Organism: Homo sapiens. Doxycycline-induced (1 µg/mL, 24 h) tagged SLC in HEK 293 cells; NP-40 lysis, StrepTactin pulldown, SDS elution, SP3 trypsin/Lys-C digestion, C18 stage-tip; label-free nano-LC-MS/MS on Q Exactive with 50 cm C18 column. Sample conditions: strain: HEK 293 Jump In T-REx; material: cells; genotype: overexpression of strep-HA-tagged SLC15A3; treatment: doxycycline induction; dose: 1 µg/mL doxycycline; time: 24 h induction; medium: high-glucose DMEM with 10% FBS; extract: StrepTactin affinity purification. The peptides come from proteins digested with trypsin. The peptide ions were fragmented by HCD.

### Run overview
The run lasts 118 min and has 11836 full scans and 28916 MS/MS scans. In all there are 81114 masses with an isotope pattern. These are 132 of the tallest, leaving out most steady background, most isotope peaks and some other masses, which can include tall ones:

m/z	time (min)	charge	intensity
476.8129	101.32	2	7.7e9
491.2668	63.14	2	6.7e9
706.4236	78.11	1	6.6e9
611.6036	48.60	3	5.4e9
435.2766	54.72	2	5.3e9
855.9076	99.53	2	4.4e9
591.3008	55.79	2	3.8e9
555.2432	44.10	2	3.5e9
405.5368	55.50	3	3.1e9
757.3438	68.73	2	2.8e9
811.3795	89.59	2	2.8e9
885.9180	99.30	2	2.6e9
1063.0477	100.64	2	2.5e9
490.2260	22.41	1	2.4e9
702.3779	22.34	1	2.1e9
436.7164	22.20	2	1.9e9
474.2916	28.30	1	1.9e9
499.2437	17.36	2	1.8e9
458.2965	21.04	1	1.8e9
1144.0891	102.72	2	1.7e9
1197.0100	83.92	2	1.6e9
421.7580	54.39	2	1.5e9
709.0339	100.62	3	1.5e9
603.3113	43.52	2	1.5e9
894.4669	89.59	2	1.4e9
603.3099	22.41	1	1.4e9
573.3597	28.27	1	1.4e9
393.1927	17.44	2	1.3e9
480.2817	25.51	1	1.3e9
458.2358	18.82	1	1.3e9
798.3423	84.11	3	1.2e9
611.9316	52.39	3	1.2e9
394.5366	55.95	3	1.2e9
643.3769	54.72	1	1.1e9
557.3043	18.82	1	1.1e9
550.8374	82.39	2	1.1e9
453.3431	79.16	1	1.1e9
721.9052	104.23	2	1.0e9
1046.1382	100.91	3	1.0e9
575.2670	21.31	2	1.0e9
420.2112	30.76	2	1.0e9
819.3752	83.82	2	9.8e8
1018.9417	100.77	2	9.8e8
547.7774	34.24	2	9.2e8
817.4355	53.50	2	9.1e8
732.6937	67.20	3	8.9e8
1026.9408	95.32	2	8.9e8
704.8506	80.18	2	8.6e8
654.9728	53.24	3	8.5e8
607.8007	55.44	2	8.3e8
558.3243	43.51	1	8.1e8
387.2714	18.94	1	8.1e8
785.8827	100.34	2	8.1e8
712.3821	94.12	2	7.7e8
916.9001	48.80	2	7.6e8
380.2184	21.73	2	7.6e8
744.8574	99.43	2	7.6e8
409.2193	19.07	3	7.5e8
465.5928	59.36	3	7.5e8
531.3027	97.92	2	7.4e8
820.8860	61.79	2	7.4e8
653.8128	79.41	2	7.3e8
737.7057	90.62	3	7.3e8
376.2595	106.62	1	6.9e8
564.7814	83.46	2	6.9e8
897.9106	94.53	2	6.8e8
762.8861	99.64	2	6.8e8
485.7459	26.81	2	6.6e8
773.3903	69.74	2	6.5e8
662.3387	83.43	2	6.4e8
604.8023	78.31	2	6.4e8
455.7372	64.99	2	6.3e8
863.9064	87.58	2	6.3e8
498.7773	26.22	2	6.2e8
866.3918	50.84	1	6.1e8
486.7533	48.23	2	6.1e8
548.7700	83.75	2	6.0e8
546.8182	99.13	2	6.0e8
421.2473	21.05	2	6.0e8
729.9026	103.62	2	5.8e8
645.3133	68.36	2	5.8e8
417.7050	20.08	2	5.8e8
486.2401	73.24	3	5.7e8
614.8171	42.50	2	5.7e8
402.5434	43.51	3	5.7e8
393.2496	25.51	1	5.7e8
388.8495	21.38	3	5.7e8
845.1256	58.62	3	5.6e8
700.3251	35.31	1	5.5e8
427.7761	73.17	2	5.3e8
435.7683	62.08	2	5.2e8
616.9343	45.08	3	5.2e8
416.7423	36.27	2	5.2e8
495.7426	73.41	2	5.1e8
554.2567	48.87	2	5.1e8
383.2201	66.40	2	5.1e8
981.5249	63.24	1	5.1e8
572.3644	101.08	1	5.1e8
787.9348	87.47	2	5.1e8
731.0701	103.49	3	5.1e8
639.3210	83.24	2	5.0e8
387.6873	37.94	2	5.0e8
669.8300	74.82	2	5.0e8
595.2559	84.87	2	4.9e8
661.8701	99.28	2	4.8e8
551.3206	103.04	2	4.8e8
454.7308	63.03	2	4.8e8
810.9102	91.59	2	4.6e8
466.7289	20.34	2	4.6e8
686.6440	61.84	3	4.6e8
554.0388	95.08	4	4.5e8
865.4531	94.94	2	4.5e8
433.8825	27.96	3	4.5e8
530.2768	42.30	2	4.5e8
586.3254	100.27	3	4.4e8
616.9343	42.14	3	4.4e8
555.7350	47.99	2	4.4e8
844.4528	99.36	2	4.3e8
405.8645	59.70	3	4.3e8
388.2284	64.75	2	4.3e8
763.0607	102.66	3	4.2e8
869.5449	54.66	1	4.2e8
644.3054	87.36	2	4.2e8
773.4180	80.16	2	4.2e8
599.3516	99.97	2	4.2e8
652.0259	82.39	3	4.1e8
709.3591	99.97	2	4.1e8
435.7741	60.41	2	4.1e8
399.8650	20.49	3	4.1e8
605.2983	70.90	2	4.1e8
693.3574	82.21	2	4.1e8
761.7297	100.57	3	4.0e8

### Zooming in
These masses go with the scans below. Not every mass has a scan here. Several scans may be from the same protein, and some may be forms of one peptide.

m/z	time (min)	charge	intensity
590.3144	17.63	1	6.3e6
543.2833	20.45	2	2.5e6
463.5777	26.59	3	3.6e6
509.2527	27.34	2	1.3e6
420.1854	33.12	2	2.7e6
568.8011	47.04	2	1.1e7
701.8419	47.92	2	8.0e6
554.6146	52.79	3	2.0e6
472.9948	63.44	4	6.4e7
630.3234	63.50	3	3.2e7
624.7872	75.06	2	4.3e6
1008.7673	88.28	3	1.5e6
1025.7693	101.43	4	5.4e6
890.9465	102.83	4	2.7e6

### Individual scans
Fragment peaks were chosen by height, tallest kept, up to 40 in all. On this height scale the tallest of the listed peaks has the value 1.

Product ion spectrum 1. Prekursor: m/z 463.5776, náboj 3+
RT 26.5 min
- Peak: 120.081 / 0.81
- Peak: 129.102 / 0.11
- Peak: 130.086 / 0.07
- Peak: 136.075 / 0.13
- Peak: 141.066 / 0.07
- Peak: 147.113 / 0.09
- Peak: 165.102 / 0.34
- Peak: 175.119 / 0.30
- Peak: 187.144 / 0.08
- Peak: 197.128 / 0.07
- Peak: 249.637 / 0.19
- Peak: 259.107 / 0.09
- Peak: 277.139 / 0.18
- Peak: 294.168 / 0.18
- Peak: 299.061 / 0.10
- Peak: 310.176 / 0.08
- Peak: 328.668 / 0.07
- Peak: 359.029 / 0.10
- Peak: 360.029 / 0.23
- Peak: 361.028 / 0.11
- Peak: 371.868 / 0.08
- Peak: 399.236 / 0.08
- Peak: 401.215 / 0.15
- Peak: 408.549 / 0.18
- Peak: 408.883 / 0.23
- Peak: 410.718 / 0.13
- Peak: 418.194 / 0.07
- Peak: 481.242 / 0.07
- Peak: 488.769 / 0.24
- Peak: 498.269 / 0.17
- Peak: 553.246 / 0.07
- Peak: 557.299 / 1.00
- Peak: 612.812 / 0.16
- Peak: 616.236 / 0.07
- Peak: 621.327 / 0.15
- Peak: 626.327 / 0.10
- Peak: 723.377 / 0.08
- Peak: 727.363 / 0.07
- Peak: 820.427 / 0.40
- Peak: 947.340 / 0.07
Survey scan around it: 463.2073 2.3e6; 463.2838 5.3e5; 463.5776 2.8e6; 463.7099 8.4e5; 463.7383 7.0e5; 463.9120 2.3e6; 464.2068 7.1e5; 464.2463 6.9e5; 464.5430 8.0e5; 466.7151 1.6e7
Peak annotations:
F immonium 120.081
y1 175.119
y4²⁺ 249.637
b2-NH3 259.107
int(HR) 294.168
y10³⁺ 371.868
y3 401.215
b7²⁺ 410.718
y4-NH3 481.242
y9²⁺ 488.769
y4 498.269
y10²⁺ 557.299
y11-NH3²⁺ 612.812
y11²⁺ 621.327
y6 626.327
y7 723.377
b7 820.427
Plausible peptides:
#1 FQHRPPGAPPER - almost certain, 99%
Source protein: Mannosyl-oligosaccharide glucosidase (MOGS, Q13724)

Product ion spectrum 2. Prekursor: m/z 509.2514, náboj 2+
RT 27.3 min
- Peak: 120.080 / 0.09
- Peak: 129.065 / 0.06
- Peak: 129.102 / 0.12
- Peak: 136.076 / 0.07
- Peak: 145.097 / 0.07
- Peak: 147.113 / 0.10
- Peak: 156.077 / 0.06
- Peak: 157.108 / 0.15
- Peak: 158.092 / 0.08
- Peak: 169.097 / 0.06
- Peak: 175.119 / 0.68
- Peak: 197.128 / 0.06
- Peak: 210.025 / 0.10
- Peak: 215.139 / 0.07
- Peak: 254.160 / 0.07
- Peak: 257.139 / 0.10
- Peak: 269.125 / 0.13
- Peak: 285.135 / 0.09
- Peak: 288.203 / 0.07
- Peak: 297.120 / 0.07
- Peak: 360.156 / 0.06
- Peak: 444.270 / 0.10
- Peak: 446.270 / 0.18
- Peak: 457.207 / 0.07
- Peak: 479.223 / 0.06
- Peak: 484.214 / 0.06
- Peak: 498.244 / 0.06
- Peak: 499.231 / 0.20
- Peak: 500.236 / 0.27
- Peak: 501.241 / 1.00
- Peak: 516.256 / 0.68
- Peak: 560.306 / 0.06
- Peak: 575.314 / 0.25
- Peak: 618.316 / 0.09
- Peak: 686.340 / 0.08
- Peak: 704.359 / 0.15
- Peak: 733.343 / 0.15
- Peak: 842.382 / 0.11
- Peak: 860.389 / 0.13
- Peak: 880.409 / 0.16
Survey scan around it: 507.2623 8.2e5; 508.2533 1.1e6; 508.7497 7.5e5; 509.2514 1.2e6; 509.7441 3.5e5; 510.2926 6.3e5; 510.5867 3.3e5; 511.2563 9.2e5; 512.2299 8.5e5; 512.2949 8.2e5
Peak annotations:
y1-H2O 157.108
a3 158.092
y1 175.119
y2 288.203
y4 446.270
y5 575.314
y6-H2O 686.340
y6 704.359
Plausible peptides:
#1 GGAGAEEASLR - highly likely, 95%
Source protein: Probable G-protein coupled receptor 162 (GPR162, Q16538)

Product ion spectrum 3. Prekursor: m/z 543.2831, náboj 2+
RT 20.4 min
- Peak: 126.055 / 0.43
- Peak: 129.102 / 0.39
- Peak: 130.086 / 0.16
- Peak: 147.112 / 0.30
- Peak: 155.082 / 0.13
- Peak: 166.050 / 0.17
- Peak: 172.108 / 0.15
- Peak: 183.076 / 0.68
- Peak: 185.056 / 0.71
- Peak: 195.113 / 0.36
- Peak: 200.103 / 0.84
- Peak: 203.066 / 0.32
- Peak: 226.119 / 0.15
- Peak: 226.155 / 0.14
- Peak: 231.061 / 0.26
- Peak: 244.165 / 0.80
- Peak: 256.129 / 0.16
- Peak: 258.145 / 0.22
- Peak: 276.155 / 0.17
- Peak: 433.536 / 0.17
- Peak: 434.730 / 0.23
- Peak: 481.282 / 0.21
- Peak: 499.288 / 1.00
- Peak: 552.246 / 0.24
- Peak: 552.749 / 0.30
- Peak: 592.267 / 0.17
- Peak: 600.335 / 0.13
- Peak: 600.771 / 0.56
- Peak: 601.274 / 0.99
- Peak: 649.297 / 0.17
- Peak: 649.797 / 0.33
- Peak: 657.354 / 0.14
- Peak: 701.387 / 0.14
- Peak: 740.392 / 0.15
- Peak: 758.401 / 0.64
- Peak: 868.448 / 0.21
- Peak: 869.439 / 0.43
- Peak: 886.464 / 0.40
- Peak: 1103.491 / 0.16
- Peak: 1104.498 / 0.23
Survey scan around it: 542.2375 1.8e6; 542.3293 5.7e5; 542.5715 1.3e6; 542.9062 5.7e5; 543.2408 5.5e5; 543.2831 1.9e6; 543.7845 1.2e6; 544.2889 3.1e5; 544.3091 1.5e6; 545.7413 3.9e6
Peak annotations:
y1-H2O 129.102
y1-NH3 130.086
y1 147.112
int(PG) 155.082
a2 172.108
b2-NH3 183.076
b2 200.103
y2-H2O 226.155
y2 244.165
int(TPG) 256.129
y9-H2O²⁺ 434.730
y5-H2O 481.282
y5 499.288
y6 600.335
y7 701.387
y8-H2O 740.392
y8 758.401
y9-H2O 868.448
y9-NH3 869.439
y9 886.464
Plausible peptides:
#1 AQQGTTPGTPK - almost certain, 99%
Source protein: Mannosyl-oligosaccharide glucosidase (MOGS, Q13724)

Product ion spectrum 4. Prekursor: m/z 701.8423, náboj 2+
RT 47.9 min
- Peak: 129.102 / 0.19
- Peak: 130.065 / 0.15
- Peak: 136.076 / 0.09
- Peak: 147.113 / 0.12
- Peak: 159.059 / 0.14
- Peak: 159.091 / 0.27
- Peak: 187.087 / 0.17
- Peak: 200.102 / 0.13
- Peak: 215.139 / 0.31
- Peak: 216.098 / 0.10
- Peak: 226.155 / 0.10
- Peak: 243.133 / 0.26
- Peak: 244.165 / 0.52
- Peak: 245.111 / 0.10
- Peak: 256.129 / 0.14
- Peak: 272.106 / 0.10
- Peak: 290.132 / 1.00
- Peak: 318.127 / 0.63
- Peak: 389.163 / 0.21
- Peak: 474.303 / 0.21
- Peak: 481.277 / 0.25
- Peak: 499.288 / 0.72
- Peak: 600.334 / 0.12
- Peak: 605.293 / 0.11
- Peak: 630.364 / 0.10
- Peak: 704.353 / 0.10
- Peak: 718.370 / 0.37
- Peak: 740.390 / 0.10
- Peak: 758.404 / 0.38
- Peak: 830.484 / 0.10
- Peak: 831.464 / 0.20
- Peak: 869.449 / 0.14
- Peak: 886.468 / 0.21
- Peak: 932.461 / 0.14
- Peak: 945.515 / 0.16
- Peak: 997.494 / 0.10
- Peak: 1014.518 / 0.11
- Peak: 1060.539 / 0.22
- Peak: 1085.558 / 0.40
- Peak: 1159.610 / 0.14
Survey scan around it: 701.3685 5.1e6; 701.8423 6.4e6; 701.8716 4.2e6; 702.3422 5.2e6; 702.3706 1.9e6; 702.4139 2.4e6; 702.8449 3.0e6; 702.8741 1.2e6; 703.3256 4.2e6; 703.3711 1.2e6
Against scan 3, this peptide measures about 317.12 Da heavier. Shared peaks include scan 3's y1, y2, y5, y6, y8 and y9.
Peak annotations:
y1-H2O 129.102
y1 147.113
W immonium 159.091
int(AQ) 200.102
y2-H2O 226.155
y2 244.165
int(TPG) 256.129
a2 290.132
b2 318.127
b3 389.163
y5-H2O 481.277
y5 499.288
y6 600.334
y8-H2O 740.390
y8 758.404
y9 886.468
y10-NH3 997.494
y10 1014.518
y11 1085.558
Plausible peptides:
#1 MWAQQGTTPGTPK - almost certain, 99%
Source protein: Mannosyl-oligosaccharide glucosidase (MOGS, Q13724)

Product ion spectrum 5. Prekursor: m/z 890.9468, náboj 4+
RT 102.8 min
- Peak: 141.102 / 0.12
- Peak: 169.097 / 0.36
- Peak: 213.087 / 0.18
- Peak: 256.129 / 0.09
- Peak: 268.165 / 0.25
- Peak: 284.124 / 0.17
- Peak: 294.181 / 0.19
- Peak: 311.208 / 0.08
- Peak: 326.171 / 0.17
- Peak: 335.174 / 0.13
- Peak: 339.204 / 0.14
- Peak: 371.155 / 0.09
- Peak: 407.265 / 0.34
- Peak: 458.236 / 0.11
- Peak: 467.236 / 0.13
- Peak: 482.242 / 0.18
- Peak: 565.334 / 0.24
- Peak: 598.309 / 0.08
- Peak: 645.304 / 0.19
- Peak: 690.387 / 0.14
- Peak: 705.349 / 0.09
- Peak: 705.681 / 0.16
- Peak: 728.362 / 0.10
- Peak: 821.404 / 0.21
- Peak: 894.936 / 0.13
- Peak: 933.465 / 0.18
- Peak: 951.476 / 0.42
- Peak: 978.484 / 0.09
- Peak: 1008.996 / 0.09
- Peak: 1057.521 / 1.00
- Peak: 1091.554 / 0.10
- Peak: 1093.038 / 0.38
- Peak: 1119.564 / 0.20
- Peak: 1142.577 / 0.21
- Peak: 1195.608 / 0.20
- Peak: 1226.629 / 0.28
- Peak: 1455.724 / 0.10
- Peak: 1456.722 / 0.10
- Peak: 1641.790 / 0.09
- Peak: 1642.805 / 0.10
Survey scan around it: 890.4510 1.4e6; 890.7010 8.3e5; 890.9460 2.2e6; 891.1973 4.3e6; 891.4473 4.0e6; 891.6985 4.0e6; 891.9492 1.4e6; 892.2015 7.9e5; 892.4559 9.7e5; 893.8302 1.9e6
Peak annotations:
int(AP-CO) 141.102
int(AP) 169.097
int(PD) 213.087
b3 256.129
int(PAV) 268.165
int(PAD) 284.124
int(PPV) 294.181
int(PDL) 326.171
y3 335.174
int(PAVA) 339.204
int(PADS) 371.155
int(PPVL) 407.265
y4 482.242
b6 565.334
y5 645.304
y17³⁺ 705.349
y17³⁺ 13C 705.681
y12²⁺ 728.362
y13²⁺ 821.404
y14²⁺ 894.936
y15²⁺ 951.476
y8 978.484
y16²⁺ 1008.996
y17²⁺ 1057.521
y18²⁺ 1093.038
y19²⁺ 1142.577
y21²⁺ 1226.629
y12 1455.724
y12 13C 1456.722
y13 1641.790
y13 13C 1642.805
Plausible peptides:
#1 SAPPVLPADSSSPAVAPDLFWGTYRPHVYFGMK - highly likely, 90%
Source protein: Mannosyl-oligosaccharide glucosidase (MOGS, Q13724)

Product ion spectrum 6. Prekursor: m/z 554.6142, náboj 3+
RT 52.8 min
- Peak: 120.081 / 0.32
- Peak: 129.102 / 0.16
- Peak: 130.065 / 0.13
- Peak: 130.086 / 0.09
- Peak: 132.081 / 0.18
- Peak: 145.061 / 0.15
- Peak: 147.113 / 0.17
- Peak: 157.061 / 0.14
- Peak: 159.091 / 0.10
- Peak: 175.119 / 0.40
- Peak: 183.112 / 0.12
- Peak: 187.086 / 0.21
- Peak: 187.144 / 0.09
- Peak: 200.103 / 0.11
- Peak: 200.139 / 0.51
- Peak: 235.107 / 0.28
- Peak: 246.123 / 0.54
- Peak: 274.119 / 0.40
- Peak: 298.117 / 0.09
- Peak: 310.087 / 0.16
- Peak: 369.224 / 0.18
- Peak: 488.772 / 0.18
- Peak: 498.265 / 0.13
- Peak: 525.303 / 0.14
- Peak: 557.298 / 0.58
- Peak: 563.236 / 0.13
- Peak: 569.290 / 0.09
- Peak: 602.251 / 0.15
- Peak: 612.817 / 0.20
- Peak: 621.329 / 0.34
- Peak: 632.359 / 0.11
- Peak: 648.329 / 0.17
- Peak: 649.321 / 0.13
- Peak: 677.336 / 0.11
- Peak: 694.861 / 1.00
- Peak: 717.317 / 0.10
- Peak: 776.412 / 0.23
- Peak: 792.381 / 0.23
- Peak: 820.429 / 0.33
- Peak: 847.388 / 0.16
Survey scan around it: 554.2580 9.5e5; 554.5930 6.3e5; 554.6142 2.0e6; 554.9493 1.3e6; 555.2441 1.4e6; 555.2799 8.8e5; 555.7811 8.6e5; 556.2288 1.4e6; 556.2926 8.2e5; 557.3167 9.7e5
Compared with scan 1, the neutral mass is about 273.11 Da heavier. Shared peaks include scan 1's y1, y4, y9²⁺, y10²⁺ and y11²⁺.
Peak annotations:
F immonium 120.081
W immonium 159.091
y1 175.119
a2 246.123
b2 274.119
y9²⁺ 488.772
y4 498.265
y10²⁺ 557.298
int(FQHR) 569.290
y11-NH3²⁺ 612.817
y11²⁺ 621.329
y12²⁺ 694.861
y8 820.429
Plausible peptides:
#1 SWFQHRPPGAPPER - almost certain, 99%
Source protein: Mannosyl-oligosaccharide glucosidase (MOGS, Q13724)

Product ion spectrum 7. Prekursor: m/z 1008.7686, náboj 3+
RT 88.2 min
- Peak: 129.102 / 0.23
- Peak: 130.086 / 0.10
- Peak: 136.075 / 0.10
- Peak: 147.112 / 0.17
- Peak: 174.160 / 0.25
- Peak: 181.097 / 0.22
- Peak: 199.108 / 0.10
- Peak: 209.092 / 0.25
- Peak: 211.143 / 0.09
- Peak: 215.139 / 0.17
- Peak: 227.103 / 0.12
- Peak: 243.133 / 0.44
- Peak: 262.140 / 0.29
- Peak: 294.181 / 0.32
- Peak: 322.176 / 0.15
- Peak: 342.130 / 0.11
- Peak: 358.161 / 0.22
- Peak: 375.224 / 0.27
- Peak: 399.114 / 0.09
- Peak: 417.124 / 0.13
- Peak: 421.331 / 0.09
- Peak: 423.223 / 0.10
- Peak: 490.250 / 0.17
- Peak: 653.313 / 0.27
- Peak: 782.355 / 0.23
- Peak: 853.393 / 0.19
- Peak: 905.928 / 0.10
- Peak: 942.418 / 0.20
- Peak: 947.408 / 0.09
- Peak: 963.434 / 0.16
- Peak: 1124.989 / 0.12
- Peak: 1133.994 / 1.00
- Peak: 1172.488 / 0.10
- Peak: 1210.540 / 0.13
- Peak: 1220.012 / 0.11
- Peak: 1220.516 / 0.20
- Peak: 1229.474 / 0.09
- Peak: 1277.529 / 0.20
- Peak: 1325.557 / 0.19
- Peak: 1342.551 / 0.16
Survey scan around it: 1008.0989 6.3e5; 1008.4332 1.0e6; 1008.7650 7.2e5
Peak annotations:
y1-H2O 129.102
y1-NH3 130.086
Y immonium 136.075
y1 147.112
a2 199.108
b2-H2O 209.092
int(PL) 211.143
int(TL) 215.139
b2 227.103
int(LE) 243.133
y2 262.140
b3-H2O 322.176
int(DPE) 342.130
int(LED) 358.161
y3 375.224
int(EDGD) 417.124
y4 490.250
y5 653.313
y6 782.355
y7 853.393
y15²⁺ 905.928
y16²⁺ 963.434
y19-H2O²⁺ 1124.989
y19²⁺ 1133.994
y10 1210.540
y21²⁺ 1220.012
y21²⁺ 13C 1220.516
y22²⁺ 1277.529
Plausible peptides:
#1 EPLEDGDPEDDRTLDDDELAEYDLDK at M+2 - almost certain, 99%
Source protein: Periodic tryptophan protein 1 homolog (PWP1, Q13610)

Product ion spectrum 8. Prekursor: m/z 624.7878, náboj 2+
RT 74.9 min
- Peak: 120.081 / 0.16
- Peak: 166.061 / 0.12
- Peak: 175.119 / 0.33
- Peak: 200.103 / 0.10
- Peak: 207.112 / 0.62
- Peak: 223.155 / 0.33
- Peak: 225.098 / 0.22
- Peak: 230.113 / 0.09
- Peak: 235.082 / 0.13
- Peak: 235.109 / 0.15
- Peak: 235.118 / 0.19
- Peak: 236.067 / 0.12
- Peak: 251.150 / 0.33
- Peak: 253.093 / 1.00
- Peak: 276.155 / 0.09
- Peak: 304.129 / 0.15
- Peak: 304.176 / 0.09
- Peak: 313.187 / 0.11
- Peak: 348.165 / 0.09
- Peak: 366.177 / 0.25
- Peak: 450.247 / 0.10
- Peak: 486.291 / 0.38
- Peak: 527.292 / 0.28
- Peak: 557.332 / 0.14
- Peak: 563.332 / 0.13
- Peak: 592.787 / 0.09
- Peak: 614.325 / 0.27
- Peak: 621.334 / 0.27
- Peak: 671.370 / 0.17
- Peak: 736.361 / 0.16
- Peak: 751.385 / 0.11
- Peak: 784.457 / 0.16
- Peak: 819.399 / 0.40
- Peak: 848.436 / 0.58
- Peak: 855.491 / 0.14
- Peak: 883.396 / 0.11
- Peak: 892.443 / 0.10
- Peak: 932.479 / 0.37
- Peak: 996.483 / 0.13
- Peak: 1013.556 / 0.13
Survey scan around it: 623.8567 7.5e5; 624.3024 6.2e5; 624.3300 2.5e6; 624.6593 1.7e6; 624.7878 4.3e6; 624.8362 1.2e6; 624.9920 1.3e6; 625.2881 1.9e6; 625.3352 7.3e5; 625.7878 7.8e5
Peak annotations: no ion series assigned
Plausible peptides: no peptide assigned
Part of the spectrum fits: HLAQLMESIPHSPGPTR, charge 3, m/z 624.32; its peaks: y1 175.119, b2 251.150, b4 450.247, y5 527.292, b5 563.332, y6 614.325, y7 751.385, y8 848.436

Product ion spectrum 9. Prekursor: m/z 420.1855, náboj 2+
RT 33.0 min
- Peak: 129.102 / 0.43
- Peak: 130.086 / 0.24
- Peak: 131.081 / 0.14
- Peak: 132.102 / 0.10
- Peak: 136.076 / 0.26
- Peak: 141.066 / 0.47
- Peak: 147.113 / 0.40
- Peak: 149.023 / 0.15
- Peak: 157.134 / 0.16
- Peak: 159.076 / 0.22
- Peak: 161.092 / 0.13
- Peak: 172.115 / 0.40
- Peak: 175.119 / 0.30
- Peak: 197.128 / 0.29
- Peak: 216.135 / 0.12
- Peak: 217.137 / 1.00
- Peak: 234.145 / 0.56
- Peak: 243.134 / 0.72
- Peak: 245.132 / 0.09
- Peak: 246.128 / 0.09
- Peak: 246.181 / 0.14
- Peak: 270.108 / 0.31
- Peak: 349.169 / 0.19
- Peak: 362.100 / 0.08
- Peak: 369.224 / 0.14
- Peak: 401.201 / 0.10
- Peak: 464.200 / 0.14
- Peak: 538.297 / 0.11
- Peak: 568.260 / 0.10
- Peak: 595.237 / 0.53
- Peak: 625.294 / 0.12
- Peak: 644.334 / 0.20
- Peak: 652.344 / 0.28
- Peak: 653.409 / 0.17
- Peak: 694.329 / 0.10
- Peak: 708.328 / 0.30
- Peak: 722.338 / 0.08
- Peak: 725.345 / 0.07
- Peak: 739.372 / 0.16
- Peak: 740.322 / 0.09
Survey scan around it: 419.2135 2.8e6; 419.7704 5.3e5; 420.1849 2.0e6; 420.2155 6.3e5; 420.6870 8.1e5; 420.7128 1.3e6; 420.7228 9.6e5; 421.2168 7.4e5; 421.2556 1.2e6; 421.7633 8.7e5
Peak annotations:
y1-H2O 129.102
y1-NH3 130.086
y1 147.113
y2-H2O 216.135
a2 217.137
y2 234.145
b2 245.132
y3 349.169
int(MDD) 362.100
y4 464.200
y5 595.237
y6 708.328
Plausible peptides:
#1 MIMDDSK - almost certain, 99%
Source protein: Neuropilin-1 (NRP1, O14786)

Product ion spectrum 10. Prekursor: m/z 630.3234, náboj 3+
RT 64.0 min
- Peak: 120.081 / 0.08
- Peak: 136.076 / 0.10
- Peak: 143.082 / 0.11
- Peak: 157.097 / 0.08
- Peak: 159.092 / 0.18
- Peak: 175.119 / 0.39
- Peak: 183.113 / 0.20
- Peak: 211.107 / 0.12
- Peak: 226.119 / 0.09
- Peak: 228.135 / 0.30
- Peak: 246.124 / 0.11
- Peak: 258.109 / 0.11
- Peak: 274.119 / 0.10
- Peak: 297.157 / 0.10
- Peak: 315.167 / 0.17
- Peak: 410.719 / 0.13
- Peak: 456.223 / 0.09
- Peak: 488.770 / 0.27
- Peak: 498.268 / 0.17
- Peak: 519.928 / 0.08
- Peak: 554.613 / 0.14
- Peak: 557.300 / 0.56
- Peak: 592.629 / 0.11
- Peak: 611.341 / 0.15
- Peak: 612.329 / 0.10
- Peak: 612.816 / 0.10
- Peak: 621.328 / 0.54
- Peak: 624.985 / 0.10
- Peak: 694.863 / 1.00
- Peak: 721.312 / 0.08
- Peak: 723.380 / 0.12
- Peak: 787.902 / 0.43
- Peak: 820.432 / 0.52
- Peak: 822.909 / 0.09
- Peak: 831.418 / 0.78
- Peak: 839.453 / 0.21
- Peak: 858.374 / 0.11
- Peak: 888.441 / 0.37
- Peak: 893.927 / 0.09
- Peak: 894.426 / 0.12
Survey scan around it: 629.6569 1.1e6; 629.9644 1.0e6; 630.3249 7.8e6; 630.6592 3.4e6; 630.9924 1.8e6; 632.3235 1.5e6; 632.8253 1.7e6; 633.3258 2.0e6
Compared with scan 6, this peptide measures about 227.13 Da heavier. The peaks in common include scan 6's y1, y4, y8, y9²⁺, y10²⁺, y11²⁺ and y12²⁺.
Peak annotations:
F immonium 120.081
W immonium 159.092
y1 175.119
b2-NH3 211.107
int(PGA) 226.119
b2 228.135
int(SW-CO) 246.124
int(SW) 274.119
b3-H2O 297.157
b3 315.167
y8²⁺ 410.719
y9²⁺ 488.770
y4 498.268
y14³⁺ 554.613
y10²⁺ 557.300
y15³⁺ 592.629
y11-H2O²⁺ 612.329
y11-NH3²⁺ 612.816
y11²⁺ 621.328
y12²⁺ 694.863
y7 723.380
y13²⁺ 787.902
y8 820.432
y14-NH3²⁺ 822.909
y14²⁺ 831.418
y15²⁺ 888.441
Plausible peptides:
#1 LNSWFQHRPPGAPPER - almost certain, 99%
Source protein: Mannosyl-oligosaccharide glucosidase (MOGS, Q13724)

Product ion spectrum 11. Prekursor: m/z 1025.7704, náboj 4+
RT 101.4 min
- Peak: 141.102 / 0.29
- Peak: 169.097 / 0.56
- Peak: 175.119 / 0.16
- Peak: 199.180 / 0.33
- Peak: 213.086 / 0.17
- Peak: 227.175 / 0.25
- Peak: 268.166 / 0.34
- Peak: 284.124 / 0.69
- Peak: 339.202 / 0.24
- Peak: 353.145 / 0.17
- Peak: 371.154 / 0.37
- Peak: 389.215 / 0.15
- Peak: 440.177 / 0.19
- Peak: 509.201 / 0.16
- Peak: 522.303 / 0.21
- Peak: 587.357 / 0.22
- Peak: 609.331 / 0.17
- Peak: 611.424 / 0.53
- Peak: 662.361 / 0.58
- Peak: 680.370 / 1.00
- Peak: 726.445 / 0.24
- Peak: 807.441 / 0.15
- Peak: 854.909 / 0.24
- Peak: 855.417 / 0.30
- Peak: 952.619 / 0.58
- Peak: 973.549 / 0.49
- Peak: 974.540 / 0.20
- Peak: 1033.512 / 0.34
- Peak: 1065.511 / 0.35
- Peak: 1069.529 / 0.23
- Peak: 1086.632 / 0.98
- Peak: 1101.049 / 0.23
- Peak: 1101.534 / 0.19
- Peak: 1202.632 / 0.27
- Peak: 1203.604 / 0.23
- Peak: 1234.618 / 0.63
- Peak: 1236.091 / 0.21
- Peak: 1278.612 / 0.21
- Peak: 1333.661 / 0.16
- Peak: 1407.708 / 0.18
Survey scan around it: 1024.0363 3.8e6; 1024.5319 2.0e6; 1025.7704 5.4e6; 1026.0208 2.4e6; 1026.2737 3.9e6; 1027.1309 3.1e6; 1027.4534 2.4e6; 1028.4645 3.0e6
Peak annotations:
int(PAV) 268.166
int(PAD) 284.124
int(PAVA) 339.202
int(PADS) 371.154
b8²⁺ 389.215
b5 522.303
b6 609.331
b7-H2O 662.361
b7 680.370
b10 973.549
y17-CH4SO²⁺ 1033.512
y17²⁺ 1065.511
b11 1086.632
y18²⁺ 1101.049
y21²⁺ 1234.618
b27-H2O²⁺ 1333.661
y12-CH4SO 1407.708
Plausible peptides:
#1 AVTLHSAPPVLPADSSSPAVAPDLFWGTYRPHVYFGM(ox)K at M+2 - about even, 45%
#2 AVTLHSAPPVLPADSSSPAVAPDLFW(ox)GTYRPHVYFGMK at M+2 - less likely, 10%
Positional isomers that this scan does not fully resolve.
Source protein: Mannosyl-oligosaccharide glucosidase (MOGS, Q13724), if the peptide is right

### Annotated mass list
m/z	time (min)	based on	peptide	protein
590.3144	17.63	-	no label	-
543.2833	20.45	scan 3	AQQGTTPGTPK	MOGS
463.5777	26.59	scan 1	FQHRPPGAPPER	MOGS
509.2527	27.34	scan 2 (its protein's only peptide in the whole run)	GGAGAEEASLR	GPR162 (rests on one peptide)
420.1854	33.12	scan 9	MIMDDSK	NRP1
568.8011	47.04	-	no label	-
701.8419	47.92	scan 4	MWAQQGTTPGTPK	MOGS
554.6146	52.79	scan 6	SWFQHRPPGAPPER	MOGS
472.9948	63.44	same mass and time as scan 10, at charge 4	LNSWFQHRPPGAPPER	MOGS
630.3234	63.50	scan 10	LNSWFQHRPPGAPPER	MOGS
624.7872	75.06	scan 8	no label	-
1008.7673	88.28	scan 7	EPLEDGDPEDDRTLDDDELAEYDLDK at M+2	PWP1
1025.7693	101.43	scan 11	AVTLHSAPPVLPADSSSPAVAPDLFWGTYRPHVYFGM(ox)K at M+2 (only a guess)	MOGS, if the peptide is right
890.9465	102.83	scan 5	SAPPVLPADSSSPAVAPDLFWGTYRPHVYFGMK	MOGS

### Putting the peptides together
- Scans 1, 3, 4, 5, 6 and 10: 6 peptides of Mannosyl-oligosaccharide glucosidase (MOGS, Q13724). These scans cover residues 76-108, 120-132 and 281-296 of its 837 residues. Scan 11 may belong here too.